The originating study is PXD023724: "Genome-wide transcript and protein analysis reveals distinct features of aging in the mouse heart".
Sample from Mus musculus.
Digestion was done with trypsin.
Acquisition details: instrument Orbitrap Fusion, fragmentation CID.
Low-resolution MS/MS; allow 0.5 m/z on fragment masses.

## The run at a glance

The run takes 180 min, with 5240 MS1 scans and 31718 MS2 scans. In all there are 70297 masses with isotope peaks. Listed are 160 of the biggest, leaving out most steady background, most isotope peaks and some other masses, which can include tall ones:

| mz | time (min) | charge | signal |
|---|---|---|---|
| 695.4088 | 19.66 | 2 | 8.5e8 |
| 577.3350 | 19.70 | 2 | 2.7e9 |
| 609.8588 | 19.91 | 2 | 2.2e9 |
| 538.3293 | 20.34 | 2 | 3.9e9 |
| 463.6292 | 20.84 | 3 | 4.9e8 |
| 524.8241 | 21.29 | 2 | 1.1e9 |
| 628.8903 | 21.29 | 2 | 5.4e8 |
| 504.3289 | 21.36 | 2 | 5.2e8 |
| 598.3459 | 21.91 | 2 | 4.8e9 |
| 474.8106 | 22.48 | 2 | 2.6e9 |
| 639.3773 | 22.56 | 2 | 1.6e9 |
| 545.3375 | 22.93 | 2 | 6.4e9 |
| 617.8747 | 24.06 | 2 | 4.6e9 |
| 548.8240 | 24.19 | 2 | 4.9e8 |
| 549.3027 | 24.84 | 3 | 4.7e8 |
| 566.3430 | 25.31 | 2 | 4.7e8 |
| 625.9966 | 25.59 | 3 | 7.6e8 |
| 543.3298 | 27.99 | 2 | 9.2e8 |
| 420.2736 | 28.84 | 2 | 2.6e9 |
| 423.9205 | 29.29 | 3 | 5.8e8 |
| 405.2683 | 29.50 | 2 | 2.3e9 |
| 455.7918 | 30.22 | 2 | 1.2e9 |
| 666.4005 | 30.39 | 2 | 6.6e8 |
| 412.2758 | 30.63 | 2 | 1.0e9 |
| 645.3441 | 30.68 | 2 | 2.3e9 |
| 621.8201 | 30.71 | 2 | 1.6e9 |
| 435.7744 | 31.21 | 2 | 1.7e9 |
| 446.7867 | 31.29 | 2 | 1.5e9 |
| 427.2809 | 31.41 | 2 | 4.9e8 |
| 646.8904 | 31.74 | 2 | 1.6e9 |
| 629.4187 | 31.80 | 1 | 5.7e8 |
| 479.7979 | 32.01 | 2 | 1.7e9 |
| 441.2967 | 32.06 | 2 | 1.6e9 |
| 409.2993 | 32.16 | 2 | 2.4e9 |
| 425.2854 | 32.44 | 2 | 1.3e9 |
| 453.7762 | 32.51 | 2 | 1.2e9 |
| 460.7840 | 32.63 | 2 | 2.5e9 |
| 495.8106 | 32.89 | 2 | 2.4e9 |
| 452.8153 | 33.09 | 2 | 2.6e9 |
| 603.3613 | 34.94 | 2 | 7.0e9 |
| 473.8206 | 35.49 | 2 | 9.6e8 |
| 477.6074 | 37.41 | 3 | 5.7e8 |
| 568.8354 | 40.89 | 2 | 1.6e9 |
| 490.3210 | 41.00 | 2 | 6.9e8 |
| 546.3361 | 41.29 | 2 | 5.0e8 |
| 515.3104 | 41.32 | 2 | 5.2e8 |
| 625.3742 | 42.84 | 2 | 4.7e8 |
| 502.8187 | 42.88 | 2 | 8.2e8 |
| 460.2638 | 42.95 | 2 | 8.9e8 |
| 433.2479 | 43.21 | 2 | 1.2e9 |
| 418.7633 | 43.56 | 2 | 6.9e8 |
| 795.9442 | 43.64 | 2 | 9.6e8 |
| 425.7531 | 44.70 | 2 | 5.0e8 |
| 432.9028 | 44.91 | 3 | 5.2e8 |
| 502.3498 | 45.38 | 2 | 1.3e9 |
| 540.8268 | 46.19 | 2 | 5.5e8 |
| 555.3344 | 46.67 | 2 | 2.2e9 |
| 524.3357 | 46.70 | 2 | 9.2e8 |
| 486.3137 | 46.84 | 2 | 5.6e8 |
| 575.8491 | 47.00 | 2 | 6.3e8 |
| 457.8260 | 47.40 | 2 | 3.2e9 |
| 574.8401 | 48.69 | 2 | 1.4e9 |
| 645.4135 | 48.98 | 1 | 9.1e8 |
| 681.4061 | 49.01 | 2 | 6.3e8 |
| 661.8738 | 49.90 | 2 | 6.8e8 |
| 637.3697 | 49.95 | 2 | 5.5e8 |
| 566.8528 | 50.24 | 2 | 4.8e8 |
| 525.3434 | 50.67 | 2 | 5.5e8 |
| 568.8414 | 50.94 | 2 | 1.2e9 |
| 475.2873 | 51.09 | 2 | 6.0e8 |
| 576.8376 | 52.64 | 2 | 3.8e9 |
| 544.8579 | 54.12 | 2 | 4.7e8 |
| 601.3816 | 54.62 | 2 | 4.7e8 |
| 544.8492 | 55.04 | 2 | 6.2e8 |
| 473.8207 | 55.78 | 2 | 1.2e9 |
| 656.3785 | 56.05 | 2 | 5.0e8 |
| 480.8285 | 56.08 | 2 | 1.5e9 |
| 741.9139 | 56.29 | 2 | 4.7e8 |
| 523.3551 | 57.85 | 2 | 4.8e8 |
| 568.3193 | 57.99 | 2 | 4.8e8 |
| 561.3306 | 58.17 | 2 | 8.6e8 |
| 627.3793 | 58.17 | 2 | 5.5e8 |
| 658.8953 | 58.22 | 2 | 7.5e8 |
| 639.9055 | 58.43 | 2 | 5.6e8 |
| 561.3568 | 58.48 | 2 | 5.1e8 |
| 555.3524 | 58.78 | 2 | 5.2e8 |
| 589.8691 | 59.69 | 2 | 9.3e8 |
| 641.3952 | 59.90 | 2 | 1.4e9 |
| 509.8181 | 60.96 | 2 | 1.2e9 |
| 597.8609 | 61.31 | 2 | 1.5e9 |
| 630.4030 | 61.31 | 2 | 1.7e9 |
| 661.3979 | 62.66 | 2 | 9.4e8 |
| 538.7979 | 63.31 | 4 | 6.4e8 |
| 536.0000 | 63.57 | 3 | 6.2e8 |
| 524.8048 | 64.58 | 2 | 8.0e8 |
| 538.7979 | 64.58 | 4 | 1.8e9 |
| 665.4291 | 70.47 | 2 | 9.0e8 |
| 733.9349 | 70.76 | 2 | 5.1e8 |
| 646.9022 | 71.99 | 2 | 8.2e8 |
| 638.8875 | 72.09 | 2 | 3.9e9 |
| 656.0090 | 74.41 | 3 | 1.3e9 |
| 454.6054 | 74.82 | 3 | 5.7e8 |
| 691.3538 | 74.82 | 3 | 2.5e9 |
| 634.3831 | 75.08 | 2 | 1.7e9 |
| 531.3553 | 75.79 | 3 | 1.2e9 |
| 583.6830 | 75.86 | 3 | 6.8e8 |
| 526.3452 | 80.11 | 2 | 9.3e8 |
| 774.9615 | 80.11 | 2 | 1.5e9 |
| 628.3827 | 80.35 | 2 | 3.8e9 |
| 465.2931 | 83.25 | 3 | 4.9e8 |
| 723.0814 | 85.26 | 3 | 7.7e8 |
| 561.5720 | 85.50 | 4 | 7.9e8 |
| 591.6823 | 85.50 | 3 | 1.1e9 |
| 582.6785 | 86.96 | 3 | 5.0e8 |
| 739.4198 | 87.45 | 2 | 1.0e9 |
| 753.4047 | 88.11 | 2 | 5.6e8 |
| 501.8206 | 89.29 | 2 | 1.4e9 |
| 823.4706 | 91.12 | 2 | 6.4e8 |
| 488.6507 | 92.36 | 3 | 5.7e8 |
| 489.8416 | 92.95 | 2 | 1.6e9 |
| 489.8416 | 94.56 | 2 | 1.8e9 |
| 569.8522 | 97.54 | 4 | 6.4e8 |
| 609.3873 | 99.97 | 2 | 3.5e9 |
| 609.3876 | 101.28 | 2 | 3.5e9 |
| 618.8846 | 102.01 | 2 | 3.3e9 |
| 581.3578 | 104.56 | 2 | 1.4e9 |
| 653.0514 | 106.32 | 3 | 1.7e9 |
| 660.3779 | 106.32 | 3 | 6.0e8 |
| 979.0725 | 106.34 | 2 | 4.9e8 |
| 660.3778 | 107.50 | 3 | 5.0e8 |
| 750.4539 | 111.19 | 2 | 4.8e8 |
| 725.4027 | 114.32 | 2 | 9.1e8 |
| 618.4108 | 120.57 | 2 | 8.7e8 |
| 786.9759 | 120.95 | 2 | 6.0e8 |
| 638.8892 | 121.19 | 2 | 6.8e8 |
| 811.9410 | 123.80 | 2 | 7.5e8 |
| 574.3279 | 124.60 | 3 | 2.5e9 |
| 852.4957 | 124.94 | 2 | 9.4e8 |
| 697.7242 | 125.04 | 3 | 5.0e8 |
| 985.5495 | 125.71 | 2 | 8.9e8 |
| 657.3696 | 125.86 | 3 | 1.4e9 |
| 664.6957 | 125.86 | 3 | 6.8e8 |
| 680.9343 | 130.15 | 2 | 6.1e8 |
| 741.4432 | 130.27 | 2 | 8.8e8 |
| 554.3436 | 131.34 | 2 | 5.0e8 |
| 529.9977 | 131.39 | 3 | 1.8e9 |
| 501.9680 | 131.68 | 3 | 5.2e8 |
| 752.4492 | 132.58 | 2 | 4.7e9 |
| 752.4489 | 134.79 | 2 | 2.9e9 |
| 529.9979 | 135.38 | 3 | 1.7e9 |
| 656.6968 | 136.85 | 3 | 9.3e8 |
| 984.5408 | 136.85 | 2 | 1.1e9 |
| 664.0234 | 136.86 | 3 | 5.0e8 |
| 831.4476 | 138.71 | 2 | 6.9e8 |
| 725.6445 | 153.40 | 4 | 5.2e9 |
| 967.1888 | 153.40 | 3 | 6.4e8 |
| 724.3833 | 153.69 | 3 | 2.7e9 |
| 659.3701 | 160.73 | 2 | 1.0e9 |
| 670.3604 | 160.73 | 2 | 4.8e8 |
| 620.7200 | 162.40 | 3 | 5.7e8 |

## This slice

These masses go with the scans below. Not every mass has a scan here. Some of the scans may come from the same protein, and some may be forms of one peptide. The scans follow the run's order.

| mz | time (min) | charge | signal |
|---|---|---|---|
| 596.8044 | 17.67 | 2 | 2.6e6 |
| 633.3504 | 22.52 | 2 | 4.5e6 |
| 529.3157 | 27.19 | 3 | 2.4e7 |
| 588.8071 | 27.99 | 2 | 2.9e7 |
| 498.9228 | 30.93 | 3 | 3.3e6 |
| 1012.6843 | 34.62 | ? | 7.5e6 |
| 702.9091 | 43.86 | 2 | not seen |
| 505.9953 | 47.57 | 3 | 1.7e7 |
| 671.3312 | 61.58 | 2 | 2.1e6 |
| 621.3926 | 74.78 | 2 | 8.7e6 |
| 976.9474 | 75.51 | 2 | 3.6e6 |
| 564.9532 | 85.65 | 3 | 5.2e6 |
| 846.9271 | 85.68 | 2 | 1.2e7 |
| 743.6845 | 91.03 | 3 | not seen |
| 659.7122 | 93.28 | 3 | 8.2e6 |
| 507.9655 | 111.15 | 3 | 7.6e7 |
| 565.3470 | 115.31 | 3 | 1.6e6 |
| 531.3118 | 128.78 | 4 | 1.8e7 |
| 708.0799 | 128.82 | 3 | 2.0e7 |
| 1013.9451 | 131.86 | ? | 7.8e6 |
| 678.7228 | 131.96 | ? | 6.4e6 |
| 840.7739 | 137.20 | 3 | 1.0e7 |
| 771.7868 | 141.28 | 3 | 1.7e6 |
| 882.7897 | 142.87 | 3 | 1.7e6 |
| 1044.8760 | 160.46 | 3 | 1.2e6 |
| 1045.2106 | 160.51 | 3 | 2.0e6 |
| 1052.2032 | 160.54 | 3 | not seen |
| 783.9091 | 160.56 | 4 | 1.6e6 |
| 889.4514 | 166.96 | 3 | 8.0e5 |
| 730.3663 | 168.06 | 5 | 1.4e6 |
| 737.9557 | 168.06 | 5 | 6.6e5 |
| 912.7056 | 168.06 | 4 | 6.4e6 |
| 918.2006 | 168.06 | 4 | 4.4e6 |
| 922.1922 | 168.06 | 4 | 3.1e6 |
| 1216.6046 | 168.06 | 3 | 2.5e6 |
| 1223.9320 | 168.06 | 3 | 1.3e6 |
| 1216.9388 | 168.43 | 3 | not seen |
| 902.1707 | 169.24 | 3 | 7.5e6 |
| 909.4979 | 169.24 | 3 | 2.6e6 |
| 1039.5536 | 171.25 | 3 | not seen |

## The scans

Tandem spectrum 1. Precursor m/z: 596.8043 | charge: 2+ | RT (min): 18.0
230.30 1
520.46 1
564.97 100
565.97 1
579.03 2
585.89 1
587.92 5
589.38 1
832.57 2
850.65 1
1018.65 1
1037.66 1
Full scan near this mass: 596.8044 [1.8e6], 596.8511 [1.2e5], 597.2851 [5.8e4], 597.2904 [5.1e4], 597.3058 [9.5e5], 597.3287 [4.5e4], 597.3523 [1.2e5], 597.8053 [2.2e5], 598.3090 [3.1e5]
Rank 1: (tmt)-M(ox)SPAMSPAR
Match probability: 0.45
Other contenders: (tmt)-MSPAM(ox)SPAR (prob. 0.40)
Too few site-determining ions to place the modification firmly.
Source protein: Titin (Ttn, A2ASS6)
What each peak is (top candidate):
587.92,prec-H2O++

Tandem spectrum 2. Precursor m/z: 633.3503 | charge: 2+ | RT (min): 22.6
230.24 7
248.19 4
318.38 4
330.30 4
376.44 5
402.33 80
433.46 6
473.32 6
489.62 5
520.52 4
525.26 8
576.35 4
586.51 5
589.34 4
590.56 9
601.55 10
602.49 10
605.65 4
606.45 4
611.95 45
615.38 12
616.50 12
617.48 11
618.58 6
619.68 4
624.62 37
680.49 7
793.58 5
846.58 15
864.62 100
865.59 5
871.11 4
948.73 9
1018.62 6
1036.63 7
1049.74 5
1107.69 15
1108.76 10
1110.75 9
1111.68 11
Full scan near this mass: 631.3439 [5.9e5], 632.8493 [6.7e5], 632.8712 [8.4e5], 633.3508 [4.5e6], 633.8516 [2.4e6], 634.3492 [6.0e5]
Rank 1: (tmt)-GN(deam)AIC(cam)SGK(tmt)
Match probability: 0.98
Source protein: Titin (Ttn, A2ASS6)
What each peak is:
376.44,y1
402.33,b2
433.46,y2
473.32,b3
520.52,y3
586.51,b4
624.62,prec-H2O++
680.49,y4
793.58,y5
846.58,y6-H2O
864.62,y6
865.59,y6 iso1

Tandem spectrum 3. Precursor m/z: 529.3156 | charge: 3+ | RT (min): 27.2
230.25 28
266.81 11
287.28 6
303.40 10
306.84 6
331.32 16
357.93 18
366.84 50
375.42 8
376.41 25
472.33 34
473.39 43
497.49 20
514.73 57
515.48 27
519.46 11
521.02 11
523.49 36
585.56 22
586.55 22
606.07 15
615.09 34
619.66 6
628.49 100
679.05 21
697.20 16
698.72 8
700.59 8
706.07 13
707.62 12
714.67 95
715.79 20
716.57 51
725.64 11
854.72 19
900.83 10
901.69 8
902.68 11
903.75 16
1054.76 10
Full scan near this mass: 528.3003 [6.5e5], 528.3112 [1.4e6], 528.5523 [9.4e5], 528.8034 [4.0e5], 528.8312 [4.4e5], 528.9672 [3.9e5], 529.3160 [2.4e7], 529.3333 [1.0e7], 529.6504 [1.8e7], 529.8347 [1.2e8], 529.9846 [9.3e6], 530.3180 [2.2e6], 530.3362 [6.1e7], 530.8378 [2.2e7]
Rank 1: (tmt)-TPSPIEAERK(tmt)
Match probability: 0.99
Source protein: Titin (Ttn, A2ASS6)
What each peak is:
266.81,y2++
303.40,a1
306.84,b4++
331.32,b1
366.84,y4++
376.41,y1
497.49,b3-H2O
523.49,prec-H2O+++
606.07,b9++
619.66,y9-H2O++
628.49,y9++
707.62,b5-H2O
725.64,b5
854.72,b6
1054.76,b8

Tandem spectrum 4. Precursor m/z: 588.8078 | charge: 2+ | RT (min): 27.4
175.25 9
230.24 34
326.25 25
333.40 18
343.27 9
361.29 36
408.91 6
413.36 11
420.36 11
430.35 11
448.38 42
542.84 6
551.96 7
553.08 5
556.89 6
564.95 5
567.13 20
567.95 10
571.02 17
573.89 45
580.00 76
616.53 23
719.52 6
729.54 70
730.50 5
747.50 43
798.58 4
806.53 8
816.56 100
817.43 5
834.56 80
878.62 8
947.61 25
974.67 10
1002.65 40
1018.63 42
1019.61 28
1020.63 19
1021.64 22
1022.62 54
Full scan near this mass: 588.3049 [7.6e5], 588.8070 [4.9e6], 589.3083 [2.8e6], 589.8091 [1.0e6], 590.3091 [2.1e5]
Rank 1: (tmt)-MSPAMSPAR
Match probability: 0.99
Source protein: Titin (Ttn, A2ASS6)
What each peak is:
175.25,y1
326.25,y3-NH3
333.40,a1
343.27,y3
361.29,b1
408.91,y8++
413.36,y4-NH3
420.36,a2
430.35,y4 or b2-H2O
448.38,b2
580.00,prec-H2O++
616.53,b4
719.52,a5
729.54,y7
747.50,b5
798.58,y8-H2O
806.53,a6
816.56,y8
817.43,y8 iso1
834.56,b6
974.67,a8
1002.65,b8

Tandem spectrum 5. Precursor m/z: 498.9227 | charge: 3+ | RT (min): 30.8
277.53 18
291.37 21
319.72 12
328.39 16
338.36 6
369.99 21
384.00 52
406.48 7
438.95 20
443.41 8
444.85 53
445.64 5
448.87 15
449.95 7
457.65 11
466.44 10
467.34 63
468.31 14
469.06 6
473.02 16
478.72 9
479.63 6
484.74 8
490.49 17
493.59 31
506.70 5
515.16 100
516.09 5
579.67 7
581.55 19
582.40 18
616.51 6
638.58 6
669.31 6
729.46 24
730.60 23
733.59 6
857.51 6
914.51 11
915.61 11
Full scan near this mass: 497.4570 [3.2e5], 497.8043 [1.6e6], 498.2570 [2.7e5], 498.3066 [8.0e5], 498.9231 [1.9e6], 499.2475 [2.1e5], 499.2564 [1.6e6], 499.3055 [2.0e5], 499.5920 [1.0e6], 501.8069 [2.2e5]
Rank 1: (tmt)-ITHGQFDERY
Match probability: 0.99
Source protein: Creatine kinase S-type, mitochondrial (Ckmt2, Q6P8J7)
What each peak is:
291.37,b3++
319.72,b4++
338.36,y2
384.00,b5++
438.95,b9+++
457.65,b6++ or y7++
467.34,y3
468.31,y3 iso1
515.16,b7++
579.67,b8++
581.55,b3
582.40,y4
638.58,b4
729.46,y5
857.51,y6
914.51,y7

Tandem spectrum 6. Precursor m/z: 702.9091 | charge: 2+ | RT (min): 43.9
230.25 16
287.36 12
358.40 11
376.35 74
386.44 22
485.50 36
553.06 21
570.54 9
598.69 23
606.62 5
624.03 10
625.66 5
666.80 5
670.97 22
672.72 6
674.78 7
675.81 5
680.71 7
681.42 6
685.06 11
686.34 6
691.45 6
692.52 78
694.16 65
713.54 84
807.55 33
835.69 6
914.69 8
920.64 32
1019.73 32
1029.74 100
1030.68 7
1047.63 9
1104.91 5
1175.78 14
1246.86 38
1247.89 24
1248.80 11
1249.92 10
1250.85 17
Rank 1: (tmt)-GVVLDSNDK(tmt)
Match probability: 0.99
Source protein: Titin (Ttn, A2ASS6)
What each peak is:
287.36,b1
358.40,a2 or y1-H2O
376.35,y1
386.44,b2
485.50,b3
570.54,a4
598.69,b4
692.52,y4
694.16,prec-H2O++
713.54,b5
807.55,y5
914.69,b7
920.64,y6
1019.73,y7
1029.74,b8
1030.68,b8 iso1

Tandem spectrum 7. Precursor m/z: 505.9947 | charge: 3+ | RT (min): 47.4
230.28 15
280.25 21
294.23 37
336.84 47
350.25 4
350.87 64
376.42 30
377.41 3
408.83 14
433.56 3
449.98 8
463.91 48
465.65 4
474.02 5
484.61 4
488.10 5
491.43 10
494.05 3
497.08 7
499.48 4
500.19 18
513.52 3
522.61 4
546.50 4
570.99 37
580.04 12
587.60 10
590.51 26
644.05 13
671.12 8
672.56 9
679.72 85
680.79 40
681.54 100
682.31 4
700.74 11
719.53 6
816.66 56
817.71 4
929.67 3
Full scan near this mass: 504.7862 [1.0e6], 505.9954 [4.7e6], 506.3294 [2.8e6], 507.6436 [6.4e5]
Rank 1: (tmt)-K(tmt)IPEVDK(tmt)
Match probability: 0.99
Source protein: Titin (Ttn, A2ASS6)
What each peak is:
294.23,b1++
350.87,b2++
376.42,y1
377.41,y1 iso1
408.83,y5++
463.91,b4++
465.65,y6++
491.43,y2
500.19,prec-H2O+++
513.52,b5++
570.99,b6++
587.60,b1
590.51,y3
672.56,a2
700.74,b2
719.53,y4
816.66,y5
817.71,y5 iso1
929.67,y6

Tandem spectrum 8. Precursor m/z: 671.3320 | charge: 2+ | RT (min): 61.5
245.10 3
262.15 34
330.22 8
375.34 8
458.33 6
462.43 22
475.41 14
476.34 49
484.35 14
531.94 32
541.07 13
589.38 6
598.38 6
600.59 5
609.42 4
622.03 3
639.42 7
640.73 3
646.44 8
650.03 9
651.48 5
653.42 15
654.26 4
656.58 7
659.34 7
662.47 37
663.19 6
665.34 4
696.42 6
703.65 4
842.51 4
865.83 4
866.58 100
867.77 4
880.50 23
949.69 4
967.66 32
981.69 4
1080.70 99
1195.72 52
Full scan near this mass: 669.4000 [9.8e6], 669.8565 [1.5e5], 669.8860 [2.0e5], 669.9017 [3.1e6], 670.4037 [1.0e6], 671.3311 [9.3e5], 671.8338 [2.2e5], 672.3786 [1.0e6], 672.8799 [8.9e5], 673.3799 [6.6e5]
Rank 1: (tmt)-MTPSGYTLDQ
Match probability: 0.99
Source protein: Creatine kinase S-type, mitochondrial (Ckmt2, Q6P8J7)
What each peak is:
245.10,y2-NH3
262.15,y2
375.34,y3
458.33,y4-H2O
462.43,b2
476.34,y4
639.42,y5
646.44,b4
662.47,prec-H2O++
696.42,y6
703.65,b5
866.58,b6
867.77,b6 iso1
880.50,y8
949.69,b7-H2O
967.66,b7
981.69,y9
1080.70,b8
1195.72,b9

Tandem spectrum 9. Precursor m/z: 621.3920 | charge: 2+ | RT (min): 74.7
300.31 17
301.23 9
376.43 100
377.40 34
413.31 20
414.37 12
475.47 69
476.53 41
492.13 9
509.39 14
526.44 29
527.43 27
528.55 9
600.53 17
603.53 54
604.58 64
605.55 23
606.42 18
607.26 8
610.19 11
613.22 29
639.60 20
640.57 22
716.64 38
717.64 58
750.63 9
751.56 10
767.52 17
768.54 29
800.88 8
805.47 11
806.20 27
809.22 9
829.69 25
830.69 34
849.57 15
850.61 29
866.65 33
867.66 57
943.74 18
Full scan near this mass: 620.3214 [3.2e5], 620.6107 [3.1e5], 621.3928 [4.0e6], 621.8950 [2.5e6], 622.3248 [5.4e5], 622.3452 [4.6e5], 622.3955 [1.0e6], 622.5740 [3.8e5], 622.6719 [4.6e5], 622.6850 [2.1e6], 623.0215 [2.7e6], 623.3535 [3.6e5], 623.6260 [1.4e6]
Rank 1: NNALLLQVK(tmt)
Match probability: 0.99
Source protein: Titin (Ttn, A2ASS6)
What each peak is:
300.31,b3
376.43,y1
377.40,y1 iso1
413.31,b4
475.47,y2
509.39,b5-NH3
526.44,b5
603.53,y3
639.60,b6
716.64,y4
750.63,b7-NH3
767.52,b7
829.69,y5
849.57,b8-NH3
866.65,b8

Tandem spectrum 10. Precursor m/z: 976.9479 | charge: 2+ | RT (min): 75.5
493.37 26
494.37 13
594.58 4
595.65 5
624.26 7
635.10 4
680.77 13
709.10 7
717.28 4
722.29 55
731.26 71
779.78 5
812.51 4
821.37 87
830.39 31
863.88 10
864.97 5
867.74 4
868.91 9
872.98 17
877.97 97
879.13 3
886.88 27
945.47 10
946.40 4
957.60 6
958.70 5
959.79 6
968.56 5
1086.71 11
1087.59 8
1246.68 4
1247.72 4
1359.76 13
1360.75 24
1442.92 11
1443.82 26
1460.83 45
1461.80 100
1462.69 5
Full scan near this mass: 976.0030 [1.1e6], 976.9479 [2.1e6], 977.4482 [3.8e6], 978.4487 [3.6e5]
Rank 1: (tmt)-HNNC(cam)MAEC(cam)LTPTIY
Match probability: 0.99
Source protein: Creatine kinase S-type, mitochondrial (Ckmt2, Q6P8J7)
What each peak is:
493.37,y4
594.58,y5
595.65,b3
680.77,b9++
731.26,b10++
867.74,y7
886.88,b13++
957.60,b6
1086.71,b7
1087.59,b7 iso1
1246.68,b8
1359.76,b9
1442.92,b10-H2O
1443.82,b10-NH3
1460.83,b10

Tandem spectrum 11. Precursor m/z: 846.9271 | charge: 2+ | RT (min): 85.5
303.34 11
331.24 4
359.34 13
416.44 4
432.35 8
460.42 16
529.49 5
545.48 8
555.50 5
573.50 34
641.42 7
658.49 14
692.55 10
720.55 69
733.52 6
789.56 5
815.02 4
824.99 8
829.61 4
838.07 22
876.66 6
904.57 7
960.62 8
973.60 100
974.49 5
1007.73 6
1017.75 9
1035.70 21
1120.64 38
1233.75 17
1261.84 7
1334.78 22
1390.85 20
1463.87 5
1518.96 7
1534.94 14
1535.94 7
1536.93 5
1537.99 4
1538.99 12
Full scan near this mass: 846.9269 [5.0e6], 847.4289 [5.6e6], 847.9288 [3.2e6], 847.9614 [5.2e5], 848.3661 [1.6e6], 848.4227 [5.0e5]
Rank 1: (tmt)-ETLFPSMPEEQR
Match probability: 0.99
Source protein: Titin (Ttn, A2ASS6)
What each peak is:
303.34,y2
331.24,a1
359.34,b1
432.35,y3
460.42,b2
545.48,a3
555.50,b3-H2O
573.50,b3
641.42,y5-NH3
658.49,y5
692.55,a4
720.55,b4
838.07,prec-H2O++
904.57,b6
973.60,y8
974.49,y8 iso1
1007.73,a7
1017.75,b7-H2O
1035.70,b7
1120.64,y9
1233.75,y10
1261.84,b9
1334.78,y11
1390.85,b10
1518.96,b11

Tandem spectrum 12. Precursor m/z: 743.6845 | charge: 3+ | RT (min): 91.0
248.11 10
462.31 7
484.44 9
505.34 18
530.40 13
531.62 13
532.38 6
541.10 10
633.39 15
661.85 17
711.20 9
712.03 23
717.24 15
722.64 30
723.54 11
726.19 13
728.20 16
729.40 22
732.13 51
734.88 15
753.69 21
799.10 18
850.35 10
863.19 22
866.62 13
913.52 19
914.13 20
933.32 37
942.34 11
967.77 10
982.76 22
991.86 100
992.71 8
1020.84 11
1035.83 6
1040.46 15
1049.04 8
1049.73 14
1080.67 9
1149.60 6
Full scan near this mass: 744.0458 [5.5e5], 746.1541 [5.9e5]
Against scan 8, the neutral mass is about 887.38 Da heavier. Recurring here: scan 8's b2, b6 and b8. Moved by the same mass: that scan's y2 to 1149.60 (y10 here).
Rank 1: (tmt)-MTPSGYTLDQC(cam)IQTGVDN
Match probability: 0.90
Source protein: Creatine kinase S-type, mitochondrial (Ckmt2, Q6P8J7)
What each peak is:
248.11,y2
462.31,b2
484.44,b7++
505.34,y5
633.39,y6
729.40,y7-NH3
799.10,b12++
863.19,b13++
866.62,b6
913.52,b14++
933.32,b15-H2O++
942.34,b15++
982.76,b16-H2O++
991.86,b16++
1049.04,b17++
1080.67,b8
1149.60,y10

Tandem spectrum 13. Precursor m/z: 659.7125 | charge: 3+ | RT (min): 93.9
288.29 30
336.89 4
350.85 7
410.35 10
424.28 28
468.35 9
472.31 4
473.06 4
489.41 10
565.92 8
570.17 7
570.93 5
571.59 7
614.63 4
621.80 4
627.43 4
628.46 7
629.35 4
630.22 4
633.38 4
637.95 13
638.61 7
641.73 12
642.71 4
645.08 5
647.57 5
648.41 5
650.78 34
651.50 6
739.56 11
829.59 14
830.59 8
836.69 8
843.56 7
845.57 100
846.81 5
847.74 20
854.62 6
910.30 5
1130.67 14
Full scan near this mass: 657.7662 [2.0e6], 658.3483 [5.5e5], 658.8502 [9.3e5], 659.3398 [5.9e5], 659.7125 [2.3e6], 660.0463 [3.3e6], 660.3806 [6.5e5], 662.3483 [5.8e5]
Rank 1: (tmt)-K(tmt)LFPPSADYPDLR
Match probability: 0.98
Source protein: Creatine kinase S-type, mitochondrial (Ckmt2, Q6P8J7)
What each peak is:
288.29,y2
350.85,b2++
424.28,b3++
473.06,b4++
565.92,y10++
739.56,b9++
829.59,b3-H2O
830.59,b3-H2O iso1
836.69,b11-H2O++
845.57,b11++
847.74,b3
1130.67,y10

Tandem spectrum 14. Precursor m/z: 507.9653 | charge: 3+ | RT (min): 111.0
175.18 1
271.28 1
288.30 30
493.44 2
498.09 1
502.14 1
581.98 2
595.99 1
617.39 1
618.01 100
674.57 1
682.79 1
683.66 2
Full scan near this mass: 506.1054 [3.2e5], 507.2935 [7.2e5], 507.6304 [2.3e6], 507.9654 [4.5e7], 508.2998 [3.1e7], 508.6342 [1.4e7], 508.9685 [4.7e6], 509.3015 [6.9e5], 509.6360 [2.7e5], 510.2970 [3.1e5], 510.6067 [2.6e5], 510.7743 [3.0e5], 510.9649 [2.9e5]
Rank 1: (tmt)-IAATILTSPDLR and a sodium ion in place of a proton (+21.982 Da), position not fixed by the fragments
Match probability: 0.40
Source protein: Aspartate aminotransferase, mitochondrial (Got2, P05202), if the peptide is right
What each peak is:
288.30,y2
618.01,b10++

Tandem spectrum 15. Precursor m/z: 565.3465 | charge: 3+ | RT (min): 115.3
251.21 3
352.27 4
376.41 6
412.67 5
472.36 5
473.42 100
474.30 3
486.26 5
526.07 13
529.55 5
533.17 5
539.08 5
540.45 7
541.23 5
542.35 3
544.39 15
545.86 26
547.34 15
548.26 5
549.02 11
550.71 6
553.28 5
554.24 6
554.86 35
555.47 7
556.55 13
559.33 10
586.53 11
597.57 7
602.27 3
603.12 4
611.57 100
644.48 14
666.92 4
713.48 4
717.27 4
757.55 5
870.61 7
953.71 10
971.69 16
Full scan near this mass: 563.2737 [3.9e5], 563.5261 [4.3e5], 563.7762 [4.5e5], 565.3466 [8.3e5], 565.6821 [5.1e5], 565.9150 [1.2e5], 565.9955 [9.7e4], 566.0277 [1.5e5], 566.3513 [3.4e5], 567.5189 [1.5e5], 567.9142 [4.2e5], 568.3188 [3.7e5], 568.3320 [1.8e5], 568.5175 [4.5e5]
Rank 1: (tmt)-EGIN(deam)ILTHLPK(tmt)
Match probability: 0.98
Source protein: Complement C5 (C5, P06684)
What each peak is:
376.41,y1
473.42,y2
474.30,y2 iso1
526.07,y7++
529.55,b3
545.86,b8-H2O++
554.86,b8++
586.53,y3
611.57,b9++
644.48,b4
757.55,b5
870.61,b6
953.71,b7-H2O
971.69,b7

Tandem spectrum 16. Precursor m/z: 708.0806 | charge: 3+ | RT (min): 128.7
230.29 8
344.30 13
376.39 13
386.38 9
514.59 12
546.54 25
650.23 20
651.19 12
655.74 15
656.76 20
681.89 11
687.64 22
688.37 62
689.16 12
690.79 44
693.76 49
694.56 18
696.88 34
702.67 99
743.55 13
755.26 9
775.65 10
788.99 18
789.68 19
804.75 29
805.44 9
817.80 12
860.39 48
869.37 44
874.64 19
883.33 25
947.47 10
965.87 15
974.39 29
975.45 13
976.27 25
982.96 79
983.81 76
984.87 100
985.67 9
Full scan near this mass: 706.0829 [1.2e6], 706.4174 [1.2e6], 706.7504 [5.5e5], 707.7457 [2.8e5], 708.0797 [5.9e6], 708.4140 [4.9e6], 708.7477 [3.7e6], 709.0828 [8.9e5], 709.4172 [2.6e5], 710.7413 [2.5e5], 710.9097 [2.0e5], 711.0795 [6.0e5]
Rank 1: (tmt)-REVENVAITALEGLK(tmt) with a sodium ion in place of a proton (+21.982 Da) (unlocalised)
Match probability: 0.90
Source protein: Creatine kinase S-type, mitochondrial (Ckmt2, Q6P8J7)
What each peak is:
376.39,y1
386.38,b1
514.59,b7++
546.54,y3
690.79,y11++
743.55,b4
755.26,y12++
788.99,b12++
804.75,y13++
817.80,b13++
869.37,y14++
982.96,y7

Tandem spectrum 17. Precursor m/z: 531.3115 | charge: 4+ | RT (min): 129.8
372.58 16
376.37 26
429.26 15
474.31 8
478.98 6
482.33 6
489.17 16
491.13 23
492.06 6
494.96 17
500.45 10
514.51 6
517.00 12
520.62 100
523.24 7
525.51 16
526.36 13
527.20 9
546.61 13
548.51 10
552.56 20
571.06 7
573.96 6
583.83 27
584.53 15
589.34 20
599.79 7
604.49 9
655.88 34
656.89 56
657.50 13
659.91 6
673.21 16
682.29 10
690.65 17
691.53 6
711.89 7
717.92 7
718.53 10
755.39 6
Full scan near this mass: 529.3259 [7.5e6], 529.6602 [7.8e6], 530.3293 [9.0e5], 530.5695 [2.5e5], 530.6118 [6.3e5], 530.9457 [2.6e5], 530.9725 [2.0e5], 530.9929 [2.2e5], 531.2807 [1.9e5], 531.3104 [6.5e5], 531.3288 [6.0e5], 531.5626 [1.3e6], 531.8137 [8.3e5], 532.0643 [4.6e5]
Same neutral mass as scan 16, at another charge. Recurring here: that scan's b7++, y1, y3 and y11++.
Rank 1: (tmt)-REVENVAITALEGLK(tmt) + a sodium ion in place of a proton (+21.982 Da) (site open)
Match probability: 0.90
Source protein: Creatine kinase S-type, mitochondrial (Ckmt2, Q6P8J7)
What each peak is:
372.58,b4++
376.37,y1
429.26,b5++
478.98,b6++
514.51,b7++
546.61,y3
548.51,y8++
571.06,b8++
583.83,y9++
656.89,b10++
690.65,y11++

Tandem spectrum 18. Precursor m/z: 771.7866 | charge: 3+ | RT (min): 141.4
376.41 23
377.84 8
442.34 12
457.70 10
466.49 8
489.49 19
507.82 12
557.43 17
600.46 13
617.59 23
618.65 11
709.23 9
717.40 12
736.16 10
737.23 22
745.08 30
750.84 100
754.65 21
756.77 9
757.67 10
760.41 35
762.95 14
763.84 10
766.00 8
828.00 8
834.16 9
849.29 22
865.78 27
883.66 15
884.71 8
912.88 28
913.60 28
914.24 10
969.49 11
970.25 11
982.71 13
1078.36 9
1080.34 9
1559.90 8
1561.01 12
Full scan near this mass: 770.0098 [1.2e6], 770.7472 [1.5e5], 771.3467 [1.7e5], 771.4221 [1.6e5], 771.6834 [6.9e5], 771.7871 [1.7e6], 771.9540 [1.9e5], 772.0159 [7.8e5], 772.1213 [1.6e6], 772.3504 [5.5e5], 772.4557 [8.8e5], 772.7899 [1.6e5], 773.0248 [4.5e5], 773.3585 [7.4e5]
Rank 1: (tmt)-STISVTLTVEAVEHQIK(tmt)
Match probability: 0.99
Source protein: Titin (Ttn, A2ASS6)
What each peak is:
376.41,y1
377.84,y4++
442.34,y5++
466.49,b7++
489.49,y2
557.43,b9-H2O++
600.46,b4-H2O or y3-NH3
617.59,y3
618.65,y3 iso1
754.65,y4
766.00,prec-H2O+++
849.29,b14++
883.66,y5
884.71,y5 iso1
969.49,b16++
982.71,y6
1559.90,b13

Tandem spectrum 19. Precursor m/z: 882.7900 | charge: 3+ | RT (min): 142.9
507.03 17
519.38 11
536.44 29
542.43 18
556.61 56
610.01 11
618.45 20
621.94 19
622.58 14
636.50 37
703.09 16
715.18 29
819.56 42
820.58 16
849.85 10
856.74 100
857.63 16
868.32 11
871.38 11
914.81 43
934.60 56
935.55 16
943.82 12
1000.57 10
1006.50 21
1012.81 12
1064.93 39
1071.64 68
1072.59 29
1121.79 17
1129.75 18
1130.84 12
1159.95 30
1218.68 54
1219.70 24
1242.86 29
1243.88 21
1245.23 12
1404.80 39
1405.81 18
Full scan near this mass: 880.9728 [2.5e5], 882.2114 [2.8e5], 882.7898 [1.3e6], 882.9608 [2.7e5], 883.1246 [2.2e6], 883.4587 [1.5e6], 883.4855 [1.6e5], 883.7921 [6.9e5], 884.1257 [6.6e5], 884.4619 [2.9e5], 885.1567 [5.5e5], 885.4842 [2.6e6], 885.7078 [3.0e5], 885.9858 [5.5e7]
Rank 1: (tmt)-VYGSPPISVLWFHDGNEISSGR
Match probability: 0.90
Source protein: Titin (Ttn, A2ASS6)
What each peak is:
519.38,y5
536.44,y10++
610.01,y11++
618.45,b4-H2O
636.50,b4
703.09,y12++
715.18,b11++
819.56,y8
820.58,y8 iso1
914.81,b14++
934.60,y9
935.55,y9 iso1
1006.50,y18++
1064.93,b17++
1071.64,y10
1072.59,y10 iso1
1129.75,b9
1130.84,b9 iso1
1159.95,y21++
1218.68,y11
1219.70,y11 iso1
1242.86,b10
1243.88,b10 iso1
1404.80,y12
1405.81,y12 iso1

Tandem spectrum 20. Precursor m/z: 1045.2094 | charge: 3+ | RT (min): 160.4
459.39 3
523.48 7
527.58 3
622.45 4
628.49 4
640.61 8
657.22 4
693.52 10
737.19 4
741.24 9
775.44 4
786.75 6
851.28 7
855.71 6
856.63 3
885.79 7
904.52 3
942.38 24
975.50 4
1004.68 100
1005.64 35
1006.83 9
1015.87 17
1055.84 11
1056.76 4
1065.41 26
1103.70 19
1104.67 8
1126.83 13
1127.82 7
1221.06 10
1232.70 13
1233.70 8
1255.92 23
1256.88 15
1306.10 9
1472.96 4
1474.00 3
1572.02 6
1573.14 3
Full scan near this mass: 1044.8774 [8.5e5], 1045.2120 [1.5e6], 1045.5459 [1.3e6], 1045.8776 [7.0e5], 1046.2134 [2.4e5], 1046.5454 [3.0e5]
Rank 1: (tmt)-ALLLSQSLAEGC(cam)VESLEVPDVAVSNM(ox)R with an M+1 precursor
Match probability: 0.95
Source protein: Titin (Ttn, A2ASS6)
What each peak is:
523.48,y4
527.58,b3
622.45,y5
628.49,b10++
640.61,b4
693.52,y6
775.44,y7-NH3
786.75,b13++
851.28,b14++
855.71,b6
856.63,b6 iso1
885.79,b15-H2O++
942.38,b16-H2O++
1004.68,y9
1005.64,y9 iso1
1015.87,b17++
1055.84,b8
1056.76,b8 iso1
1065.41,b18++
1103.70,y10
1104.67,y10 iso1
1126.83,b9
1127.82,b9 iso1
1221.06,b21++
1232.70,y11
1233.70,y11 iso1
1255.92,b10
1256.88,b10 iso1
1306.10,b23++
1472.96,b12
1474.00,b12 iso1
1572.02,b13
1573.14,b13 iso1

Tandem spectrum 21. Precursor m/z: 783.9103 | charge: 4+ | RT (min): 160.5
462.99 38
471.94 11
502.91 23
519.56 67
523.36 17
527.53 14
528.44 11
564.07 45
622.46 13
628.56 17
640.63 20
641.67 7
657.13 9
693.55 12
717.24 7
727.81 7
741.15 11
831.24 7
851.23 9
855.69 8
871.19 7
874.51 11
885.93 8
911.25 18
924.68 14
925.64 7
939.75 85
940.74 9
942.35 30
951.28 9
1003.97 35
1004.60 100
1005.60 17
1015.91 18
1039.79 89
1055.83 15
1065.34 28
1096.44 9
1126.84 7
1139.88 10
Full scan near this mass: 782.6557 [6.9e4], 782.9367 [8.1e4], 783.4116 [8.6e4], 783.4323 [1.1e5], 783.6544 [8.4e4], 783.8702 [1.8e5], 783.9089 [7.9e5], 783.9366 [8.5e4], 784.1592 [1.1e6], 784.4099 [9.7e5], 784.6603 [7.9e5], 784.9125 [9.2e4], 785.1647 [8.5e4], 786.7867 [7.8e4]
Rank 1: (tmt)-ALLLSQSLAEGC(cam)VESLEVPDVAVSNM(ox)R
Match probability: 0.99
Source protein: Titin (Ttn, A2ASS6)
What each peak is:
471.94,b7++
502.91,y9++
523.36,y4
527.53,b3
564.07,b9++
622.46,y5
628.56,b10++
640.63,b4
641.67,b4 iso1
657.13,b11++
693.55,y6
717.24,y13++
727.81,b5
831.24,y15++
851.23,b14++
855.69,b6
911.25,y16++
924.68,b7-H2O
939.75,y17++
942.35,b16-H2O++
951.28,b16++
1003.97,y18++
1004.60,y9
1005.60,y9 iso1
1015.91,b17++
1039.79,y19++
1055.83,b8
1065.34,b18++
1096.44,y20++
1126.84,b9
1139.88,y21++

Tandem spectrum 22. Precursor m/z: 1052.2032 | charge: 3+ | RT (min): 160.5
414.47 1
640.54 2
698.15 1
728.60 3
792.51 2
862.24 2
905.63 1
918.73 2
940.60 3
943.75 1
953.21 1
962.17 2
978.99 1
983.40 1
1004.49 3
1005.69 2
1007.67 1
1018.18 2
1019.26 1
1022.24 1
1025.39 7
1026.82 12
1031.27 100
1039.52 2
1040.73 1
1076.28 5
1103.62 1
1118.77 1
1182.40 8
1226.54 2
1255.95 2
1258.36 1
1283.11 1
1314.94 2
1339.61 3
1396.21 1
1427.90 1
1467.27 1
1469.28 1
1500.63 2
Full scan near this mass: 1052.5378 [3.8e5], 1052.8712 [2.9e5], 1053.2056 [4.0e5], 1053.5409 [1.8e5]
Rank 1: (tmt)-ALLLSQSLAEGC(cam)VESLEVPDVAVSNM(ox)R and a sodium ion in place of a proton (+21.982 Da), position not fixed by the fragments
Match probability: 0.40
Source protein: Titin (Ttn, A2ASS6), if the peptide is right
What each peak is:
862.24,b14++
1004.49,y9
1005.69,y9 iso1
1026.82,b17++
1076.28,b18++
1182.40,b20++

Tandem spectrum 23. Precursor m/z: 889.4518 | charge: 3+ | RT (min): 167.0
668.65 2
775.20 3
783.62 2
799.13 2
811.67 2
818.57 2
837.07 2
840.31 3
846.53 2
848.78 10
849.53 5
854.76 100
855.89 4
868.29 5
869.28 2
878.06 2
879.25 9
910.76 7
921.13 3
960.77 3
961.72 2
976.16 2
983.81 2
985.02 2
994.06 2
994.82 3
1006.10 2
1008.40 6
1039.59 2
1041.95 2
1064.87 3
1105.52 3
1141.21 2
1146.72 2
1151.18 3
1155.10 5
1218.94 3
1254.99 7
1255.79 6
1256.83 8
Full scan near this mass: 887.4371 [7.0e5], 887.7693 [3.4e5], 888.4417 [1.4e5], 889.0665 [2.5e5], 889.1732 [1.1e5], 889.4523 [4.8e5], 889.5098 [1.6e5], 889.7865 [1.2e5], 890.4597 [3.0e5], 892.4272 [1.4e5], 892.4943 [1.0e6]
Rank 1: (tmt)-EVMQEVAQLSQFDEELYK(tmt) + a sodium ion in place of a proton (+21.982 Da) (site open)
Match probability: 0.40
Source protein: Serine--tRNA ligase, cytoplasmic (Sars1, P26638), if the peptide is right
What each peak is:
879.25,b13++
1039.59,y15++

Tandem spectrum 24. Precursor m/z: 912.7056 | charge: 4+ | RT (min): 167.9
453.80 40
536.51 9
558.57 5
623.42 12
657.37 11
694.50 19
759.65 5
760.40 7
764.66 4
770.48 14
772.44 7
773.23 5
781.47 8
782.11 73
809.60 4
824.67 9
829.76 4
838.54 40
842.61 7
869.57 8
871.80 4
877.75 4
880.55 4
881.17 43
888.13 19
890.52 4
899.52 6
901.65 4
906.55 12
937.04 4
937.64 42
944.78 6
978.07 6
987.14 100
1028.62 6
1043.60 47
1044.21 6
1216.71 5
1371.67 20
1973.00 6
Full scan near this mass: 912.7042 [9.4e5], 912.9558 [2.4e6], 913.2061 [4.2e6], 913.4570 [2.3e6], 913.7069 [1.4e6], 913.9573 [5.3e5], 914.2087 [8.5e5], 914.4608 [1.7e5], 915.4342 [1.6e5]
Rank 1: (tmt)-AQNLWGESTC(cam)AAELLVLPEDTDVPDASC(cam)K(tmt)
Match probability: 0.90
Source protein: Titin (Ttn, A2ASS6)
What each peak is:
453.80,y6++
536.51,y2
558.57,b8++
623.42,y3
694.50,y4
782.11,y12++
809.60,y5
824.67,b13++ or b5-H2O
838.54,y13++
842.61,b5
881.17,b14++
888.13,y14++
899.52,b6
906.55,y6
937.64,b15++
944.78,y15++
978.07,b16-H2O++
987.14,b16++
1028.62,b7
1043.60,b17++
1371.67,b23++
1973.00,b16

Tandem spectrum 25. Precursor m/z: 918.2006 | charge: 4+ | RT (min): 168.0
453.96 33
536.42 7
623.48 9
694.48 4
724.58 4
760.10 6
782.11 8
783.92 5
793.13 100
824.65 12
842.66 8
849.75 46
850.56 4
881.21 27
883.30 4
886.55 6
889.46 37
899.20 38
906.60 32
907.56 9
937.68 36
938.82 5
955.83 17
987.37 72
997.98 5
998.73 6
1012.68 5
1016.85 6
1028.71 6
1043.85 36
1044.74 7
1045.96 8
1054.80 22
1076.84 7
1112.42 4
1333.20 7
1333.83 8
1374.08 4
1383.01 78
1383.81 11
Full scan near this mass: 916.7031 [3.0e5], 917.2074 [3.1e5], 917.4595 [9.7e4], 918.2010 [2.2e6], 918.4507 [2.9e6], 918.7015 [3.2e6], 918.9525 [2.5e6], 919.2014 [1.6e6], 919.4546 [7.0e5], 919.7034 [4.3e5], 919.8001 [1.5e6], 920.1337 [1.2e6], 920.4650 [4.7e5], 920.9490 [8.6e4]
Rank 1: (tmt)-AQNLWGESTC(cam)AAELLVLPEDTDVPDASC(cam)K(tmt), carrying a sodium ion in place of a proton (+21.982 Da) at an undetermined site
Match probability: 0.40
Source protein: Titin (Ttn, A2ASS6), if the peptide is right
What each peak is:
453.96,y6++
536.42,y2
623.48,y3
694.48,y4
793.13,y12++
824.65,b5-H2O or b13++
842.66,b5
849.75,y13++
881.21,b14++
899.20,y14++
906.60,y6
907.56,y6 iso1
937.68,b15++
955.83,y15++
987.37,b16++
1028.71,b7
1043.85,b17++
1076.84,y17++
1112.42,y18++
1333.20,b22++
1383.01,b23++

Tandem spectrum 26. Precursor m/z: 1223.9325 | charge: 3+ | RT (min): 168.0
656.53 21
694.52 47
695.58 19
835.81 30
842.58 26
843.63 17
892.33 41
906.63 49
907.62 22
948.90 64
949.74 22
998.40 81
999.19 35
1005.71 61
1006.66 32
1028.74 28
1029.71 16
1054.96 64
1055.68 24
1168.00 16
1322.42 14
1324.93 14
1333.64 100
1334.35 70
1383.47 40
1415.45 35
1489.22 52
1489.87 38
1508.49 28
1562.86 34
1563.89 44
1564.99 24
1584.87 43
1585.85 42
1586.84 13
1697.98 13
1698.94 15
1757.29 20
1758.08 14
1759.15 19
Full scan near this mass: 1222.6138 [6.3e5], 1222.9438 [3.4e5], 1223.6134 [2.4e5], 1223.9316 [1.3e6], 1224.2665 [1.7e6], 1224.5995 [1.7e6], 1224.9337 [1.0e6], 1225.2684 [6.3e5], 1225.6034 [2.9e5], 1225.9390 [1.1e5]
Rank 1: (tmt)-AQNLWGESTC(cam)AAELLVLPEDTDVPDASC(cam)K(tmt), carrying a sodium ion in place of a proton (+21.982 Da) at an undetermined site
Match probability: 0.40
Source protein: Titin (Ttn, A2ASS6), if the peptide is right
What each peak is:
656.53,b4
694.52,y4
695.58,y4 iso1
842.58,b5
843.63,b5 iso1
906.63,y6
907.62,y6 iso1
1005.71,y7
1006.66,y7 iso1
1028.74,b7
1029.71,b7 iso1
1168.00,b19++
1584.87,y12
1585.85,y12 iso1
1697.98,y13
1698.94,y13 iso1

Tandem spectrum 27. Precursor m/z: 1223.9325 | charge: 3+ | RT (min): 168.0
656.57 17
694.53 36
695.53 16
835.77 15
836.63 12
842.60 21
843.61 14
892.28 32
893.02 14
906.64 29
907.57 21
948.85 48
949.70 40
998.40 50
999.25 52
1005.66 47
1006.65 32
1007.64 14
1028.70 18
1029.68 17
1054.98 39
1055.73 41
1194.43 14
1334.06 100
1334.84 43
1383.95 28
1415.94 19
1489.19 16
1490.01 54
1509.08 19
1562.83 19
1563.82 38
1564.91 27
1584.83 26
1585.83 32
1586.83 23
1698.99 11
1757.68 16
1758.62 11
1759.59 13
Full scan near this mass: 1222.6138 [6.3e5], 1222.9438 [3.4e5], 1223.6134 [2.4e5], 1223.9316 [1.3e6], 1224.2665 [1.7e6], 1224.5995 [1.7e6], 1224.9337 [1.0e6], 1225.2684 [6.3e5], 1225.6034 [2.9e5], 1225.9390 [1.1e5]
Rank 1: (tmt)-AQNLWGESTC(cam)AAELLVLPEDTDVPDASC(cam)K(tmt) with a sodium ion in place of a proton (+21.982 Da); the site is not settled
Match probability: 0.40
Source protein: Titin (Ttn, A2ASS6), if the peptide is right
What each peak is:
656.57,b4
694.53,y4
695.53,y4 iso1
842.60,b5
843.61,b5 iso1
906.64,y6
907.57,y6 iso1
1005.66,y7
1006.65,y7 iso1
1028.70,b7
1489.19,b25++
1584.83,y12
1585.83,y12 iso1

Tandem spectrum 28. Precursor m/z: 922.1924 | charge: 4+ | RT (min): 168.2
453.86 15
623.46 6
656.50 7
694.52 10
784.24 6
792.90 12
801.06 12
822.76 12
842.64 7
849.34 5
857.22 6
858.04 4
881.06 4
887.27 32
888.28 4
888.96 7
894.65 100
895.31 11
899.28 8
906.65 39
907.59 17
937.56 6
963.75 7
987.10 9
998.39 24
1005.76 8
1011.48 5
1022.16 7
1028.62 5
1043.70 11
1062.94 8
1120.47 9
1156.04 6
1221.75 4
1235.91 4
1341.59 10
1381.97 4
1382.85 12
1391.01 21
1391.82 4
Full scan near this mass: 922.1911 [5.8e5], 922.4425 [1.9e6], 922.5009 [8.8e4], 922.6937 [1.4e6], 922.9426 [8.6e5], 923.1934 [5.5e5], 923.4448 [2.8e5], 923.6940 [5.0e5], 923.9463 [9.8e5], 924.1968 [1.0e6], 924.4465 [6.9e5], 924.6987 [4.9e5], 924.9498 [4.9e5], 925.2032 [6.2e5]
Against scan 24, the neutral mass is about 37.95 Da heavier. Shared peaks include that scan's b14++, b15++, b16++, b17++, y3, y4, y6 and y6++. Moved by the same mass, divided by the ion's charge: scan 24's b23++ to 1391.01, y12++ to 801.06, y15++ to 963.75.
Rank 1: (tmt)-AQNLWGESTC(cam)AAELLVLPEDTDVPDASC(cam)K(tmt) with a calcium ion in place of two protons (+37.947 Da) (unlocalised)
Match probability: 0.90
Source protein: Titin (Ttn, A2ASS6)
What each peak is:
453.86,y6++
623.46,y3
656.50,b4
694.52,y4
801.06,y12++
842.64,b5
881.06,b14++
906.65,y6
907.59,y6 iso1
937.56,b15++
963.75,y15++
987.10,b16++
1005.76,y7
1028.62,b7
1043.70,b17++
1120.47,y18++ or y8
1156.04,y19++
1221.75,y9
1235.91,y20++
1341.59,b22++
1381.97,b23-H2O++
1391.01,b23++

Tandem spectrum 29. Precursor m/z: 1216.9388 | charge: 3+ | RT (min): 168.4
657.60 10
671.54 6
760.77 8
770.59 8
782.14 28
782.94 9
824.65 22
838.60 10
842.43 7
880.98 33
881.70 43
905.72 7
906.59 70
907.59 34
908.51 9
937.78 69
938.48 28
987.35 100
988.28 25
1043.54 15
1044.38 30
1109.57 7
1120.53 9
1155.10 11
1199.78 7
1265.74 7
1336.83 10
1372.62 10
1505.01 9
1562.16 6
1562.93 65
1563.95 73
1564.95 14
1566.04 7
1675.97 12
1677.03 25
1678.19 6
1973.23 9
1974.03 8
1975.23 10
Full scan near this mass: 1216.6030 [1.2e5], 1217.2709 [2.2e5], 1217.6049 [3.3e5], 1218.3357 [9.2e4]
Rank 1: (tmt)-AQNLWGESTC(cam)AAELLVLPEDTDVPDASC(cam)K(tmt) with an M+1 precursor
Match probability: 0.60
Source protein: Titin (Ttn, A2ASS6), if the peptide is right
What each peak is:
782.14,y12++
824.65,b5-H2O or b13++
838.60,y13++
842.43,b5
880.98,b14++
906.59,y6
907.59,y6 iso1
937.78,b15++
987.35,b16++
1043.54,b17++
1120.53,y8
1199.78,b9-NH3
1336.83,y10
1562.93,y12
1563.95,y12 iso1
1675.97,y13
1973.23,b16

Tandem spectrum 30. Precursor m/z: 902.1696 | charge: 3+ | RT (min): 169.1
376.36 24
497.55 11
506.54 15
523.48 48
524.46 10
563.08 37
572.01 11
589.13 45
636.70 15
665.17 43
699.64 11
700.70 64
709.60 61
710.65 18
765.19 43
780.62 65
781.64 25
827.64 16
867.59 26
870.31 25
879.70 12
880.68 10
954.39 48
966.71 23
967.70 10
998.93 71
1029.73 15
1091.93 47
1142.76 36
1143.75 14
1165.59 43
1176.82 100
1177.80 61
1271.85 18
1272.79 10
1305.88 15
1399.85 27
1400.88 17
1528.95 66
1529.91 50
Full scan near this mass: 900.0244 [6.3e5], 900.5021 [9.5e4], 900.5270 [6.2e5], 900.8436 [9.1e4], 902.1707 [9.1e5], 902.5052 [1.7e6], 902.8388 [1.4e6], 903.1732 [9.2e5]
Rank 1: (tmt)-EVQLQTTIEGAEPISVAWFK(tmt)
Match probability: 0.99
Source protein: Titin (Ttn, A2ASS6)
What each peak is:
376.36,y1
523.48,y2
524.46,y2 iso1
572.01,b8++
589.13,y8++
636.70,b9++
665.17,b10++
699.64,b4
700.70,b11++
709.60,y3
710.65,y3 iso1
765.19,b12++
780.62,y4
781.64,y4 iso1
827.64,b5
870.31,b14++
879.70,y5
954.39,b16-H2O++
966.71,y6
967.70,y6 iso1
998.93,b17++
1029.73,b7
1091.93,b18++
1142.76,b8
1143.75,b8 iso1
1165.59,b19++
1176.82,y8
1177.80,y8 iso1
1271.85,b9
1272.79,b9 iso1
1305.88,y9
1399.85,b11
1400.88,b11 iso1
1528.95,b12
1529.91,b12 iso1

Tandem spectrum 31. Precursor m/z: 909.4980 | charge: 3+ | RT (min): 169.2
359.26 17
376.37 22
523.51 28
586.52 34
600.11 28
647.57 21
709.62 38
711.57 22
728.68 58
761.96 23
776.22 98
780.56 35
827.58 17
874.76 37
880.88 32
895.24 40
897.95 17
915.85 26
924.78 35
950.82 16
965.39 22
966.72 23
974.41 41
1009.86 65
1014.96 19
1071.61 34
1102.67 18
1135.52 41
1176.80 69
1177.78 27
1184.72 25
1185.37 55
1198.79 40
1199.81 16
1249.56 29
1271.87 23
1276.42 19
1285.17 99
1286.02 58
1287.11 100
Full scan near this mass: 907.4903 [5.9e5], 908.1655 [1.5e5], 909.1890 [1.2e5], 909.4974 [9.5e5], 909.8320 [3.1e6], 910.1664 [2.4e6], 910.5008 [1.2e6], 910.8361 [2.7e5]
Against scan 30, the neutral mass is about 21.99 Da heavier. Shared peaks include scan 30's b5, b9, y1, y2, y3, y4, y6 and y8. Shifted by that mass, divided by the ion's charge: that scan's b12++ to 776.22, b14++ to 880.88, b17++ to 1009.86, b18++ to 1102.67.
Rank 1: (tmt)-EVQLQTTIEGAEPISVAWFK(tmt) plus a sodium ion in place of a proton (+21.982 Da), site not determined
Match probability: 0.90
Source protein: Titin (Ttn, A2ASS6)
What each peak is:
359.26,b1
376.37,y1
523.51,y2
586.52,b3
709.62,y3
728.68,y11++
776.22,b12++
780.56,y4
827.58,b5
880.88,b14++
915.85,b15-H2O++
924.78,b15++
950.82,y15++
965.39,b16-H2O++
966.72,y6
974.41,b16++
1009.86,b17++
1014.96,y16++
1102.67,b18++
1135.52,y18++
1176.80,y8
1177.78,y8 iso1
1184.72,y19++
1271.87,b9

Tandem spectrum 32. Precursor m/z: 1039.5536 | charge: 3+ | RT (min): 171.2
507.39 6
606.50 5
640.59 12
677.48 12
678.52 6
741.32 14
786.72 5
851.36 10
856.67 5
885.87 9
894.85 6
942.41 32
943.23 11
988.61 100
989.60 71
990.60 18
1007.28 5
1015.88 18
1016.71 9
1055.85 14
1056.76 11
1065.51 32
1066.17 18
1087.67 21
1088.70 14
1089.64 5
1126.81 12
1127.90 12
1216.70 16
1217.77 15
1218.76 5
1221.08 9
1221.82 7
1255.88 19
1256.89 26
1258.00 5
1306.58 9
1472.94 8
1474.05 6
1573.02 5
Against scan 21, this peptide measures about 15.97 Da lighter. Shared peaks include that scan's b4, b8, b9, b14++, b17++ and b18++. Moved by the same mass: scan 21's y4 to 507.39, y5 to 606.50, y6 to 677.48, y9 to 988.61.
Rank 1: (tmt)-ALLLSQSLAEGC(cam)VESLEVPDVAVSNMR
Match probability: 0.90
Source protein: Titin (Ttn, A2ASS6)
What each peak is:
507.39,y4
606.50,y5
640.59,b4
677.48,y6
678.52,y6 iso1
786.72,b13++
851.36,b14++
885.87,b15-H2O++
942.41,b16-H2O++
988.61,y9
989.60,y9 iso1
1015.88,b17++
1055.85,b8
1056.76,b8 iso1
1065.51,b18++
1087.67,y10
1088.70,y10 iso1
1126.81,b9
1216.70,y11
1217.77,y11 iso1
1221.08,b21++
1255.88,b10
1472.94,b12
1474.05,b12 iso1

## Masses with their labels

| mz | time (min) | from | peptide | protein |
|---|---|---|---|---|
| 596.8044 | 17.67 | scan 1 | (tmt)-M(ox)SPAMSPAR (site uncertain) | Ttn |
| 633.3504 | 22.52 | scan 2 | (tmt)-GN(deam)AIC(cam)SGK(tmt) | Ttn |
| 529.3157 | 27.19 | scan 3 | (tmt)-TPSPIEAERK(tmt) | Ttn |
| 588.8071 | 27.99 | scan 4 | (tmt)-MSPAMSPAR | Ttn |
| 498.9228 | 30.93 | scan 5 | (tmt)-ITHGQFDERY | Ckmt2 |
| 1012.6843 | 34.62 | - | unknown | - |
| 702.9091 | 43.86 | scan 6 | (tmt)-GVVLDSNDK(tmt) | Ttn |
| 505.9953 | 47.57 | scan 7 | (tmt)-K(tmt)IPEVDK(tmt) | Ttn |
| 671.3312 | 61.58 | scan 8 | (tmt)-MTPSGYTLDQ | Ckmt2 |
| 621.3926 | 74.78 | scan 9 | NNALLLQVK(tmt) | Ttn |
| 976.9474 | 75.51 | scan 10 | (tmt)-HNNC(cam)MAEC(cam)LTPTIY | Ckmt2 |
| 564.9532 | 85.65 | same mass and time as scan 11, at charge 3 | (tmt)-ETLFPSMPEEQR | Ttn |
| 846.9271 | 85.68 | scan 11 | (tmt)-ETLFPSMPEEQR | Ttn |
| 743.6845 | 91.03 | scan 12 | (tmt)-MTPSGYTLDQC(cam)IQTGVDN | Ckmt2 |
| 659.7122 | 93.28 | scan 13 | (tmt)-K(tmt)LFPPSADYPDLR | Ckmt2 |
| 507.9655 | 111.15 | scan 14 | (tmt)-IAATILTSPDLR plus a sodium ion in place of a proton (+21.982 Da), site not determined (only a guess) | Got2, if the peptide is right |
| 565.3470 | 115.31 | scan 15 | (tmt)-EGIN(deam)ILTHLPK(tmt) | C5 |
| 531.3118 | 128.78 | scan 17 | (tmt)-REVENVAITALEGLK(tmt) + a sodium ion in place of a proton (+21.982 Da) (site open) | Ckmt2 |
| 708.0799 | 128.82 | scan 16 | (tmt)-REVENVAITALEGLK(tmt) plus a sodium ion in place of a proton (+21.982 Da), site not determined | Ckmt2 |
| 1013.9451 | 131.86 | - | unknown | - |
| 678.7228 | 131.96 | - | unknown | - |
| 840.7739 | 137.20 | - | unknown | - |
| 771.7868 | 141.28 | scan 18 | (tmt)-STISVTLTVEAVEHQIK(tmt) | Ttn |
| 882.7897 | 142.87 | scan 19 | (tmt)-VYGSPPISVLWFHDGNEISSGR | Ttn |
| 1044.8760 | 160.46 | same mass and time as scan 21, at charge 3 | (tmt)-ALLLSQSLAEGC(cam)VESLEVPDVAVSNM(ox)R | Ttn |
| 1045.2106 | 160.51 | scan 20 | (tmt)-ALLLSQSLAEGC(cam)VESLEVPDVAVSNM(ox)R with an M+1 precursor | Ttn |
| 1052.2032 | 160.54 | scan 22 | (tmt)-ALLLSQSLAEGC(cam)VESLEVPDVAVSNM(ox)R plus a sodium ion in place of a proton (+21.982 Da), site not determined (only a guess) | Ttn, if the peptide is right |
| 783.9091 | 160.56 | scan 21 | (tmt)-ALLLSQSLAEGC(cam)VESLEVPDVAVSNM(ox)R | Ttn |
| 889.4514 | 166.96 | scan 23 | (tmt)-EVMQEVAQLSQFDEELYK(tmt) and a sodium ion in place of a proton (+21.982 Da), position not fixed by the fragments (only a guess) | Sars1, if the peptide is right |
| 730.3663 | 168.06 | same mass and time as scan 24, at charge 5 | (tmt)-AQNLWGESTC(cam)AAELLVLPEDTDVPDASC(cam)K(tmt) | Ttn |
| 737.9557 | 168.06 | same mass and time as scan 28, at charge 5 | (tmt)-AQNLWGESTC(cam)AAELLVLPEDTDVPDASC(cam)K(tmt) plus a calcium ion in place of two protons (+37.947 Da), site not determined | Ttn |
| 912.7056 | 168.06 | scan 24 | (tmt)-AQNLWGESTC(cam)AAELLVLPEDTDVPDASC(cam)K(tmt) | Ttn |
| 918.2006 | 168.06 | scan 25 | (tmt)-AQNLWGESTC(cam)AAELLVLPEDTDVPDASC(cam)K(tmt) + a sodium ion in place of a proton (+21.982 Da) (site open) (only a guess) | Ttn, if the peptide is right |
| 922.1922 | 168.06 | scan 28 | (tmt)-AQNLWGESTC(cam)AAELLVLPEDTDVPDASC(cam)K(tmt) plus a calcium ion in place of two protons (+37.947 Da), site not determined | Ttn |
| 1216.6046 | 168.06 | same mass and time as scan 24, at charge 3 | (tmt)-AQNLWGESTC(cam)AAELLVLPEDTDVPDASC(cam)K(tmt) | Ttn |
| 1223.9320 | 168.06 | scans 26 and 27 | (tmt)-AQNLWGESTC(cam)AAELLVLPEDTDVPDASC(cam)K(tmt), carrying a sodium ion in place of a proton (+21.982 Da) at an undetermined site (only a guess) | Ttn, if the peptide is right |
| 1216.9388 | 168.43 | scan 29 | (tmt)-AQNLWGESTC(cam)AAELLVLPEDTDVPDASC(cam)K(tmt) with an M+1 precursor (uncertain) | Ttn, if the peptide is right |
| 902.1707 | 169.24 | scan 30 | (tmt)-EVQLQTTIEGAEPISVAWFK(tmt) | Ttn |
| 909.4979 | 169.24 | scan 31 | (tmt)-EVQLQTTIEGAEPISVAWFK(tmt) with a sodium ion in place of a proton (+21.982 Da) (unlocalised) | Ttn |
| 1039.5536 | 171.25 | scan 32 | (tmt)-ALLLSQSLAEGC(cam)VESLEVPDVAVSNMR | Ttn |

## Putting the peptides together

- Scans 1, 2, 3, 4, 6, 7, 9, 11, 18, 19, 20, 21, 24, 28, 30, 31 and 32: 12 peptides of Titin (Ttn, A2ASS6). These scans cover residues 1373-1380, 1419-1427, 1545-1561, 2750-2758, 3700-3728, 3915-3921, 3925-3951, 4045-4056, 8396-8415, 8593-8614, 9190-9198 and 12869-12878 of its 35213 residues. Scans 22, 25, 26, 27 and 29 may belong here too.
- Scans 5, 8, 10, 12, 13, 16 and 17: 6 peptides of Creatine kinase S-type, mitochondrial (Ckmt2, Q6P8J7). These scans cover residues 46-58, 60-73, 80-97, 150-159 and 186-200 of its 419 residues.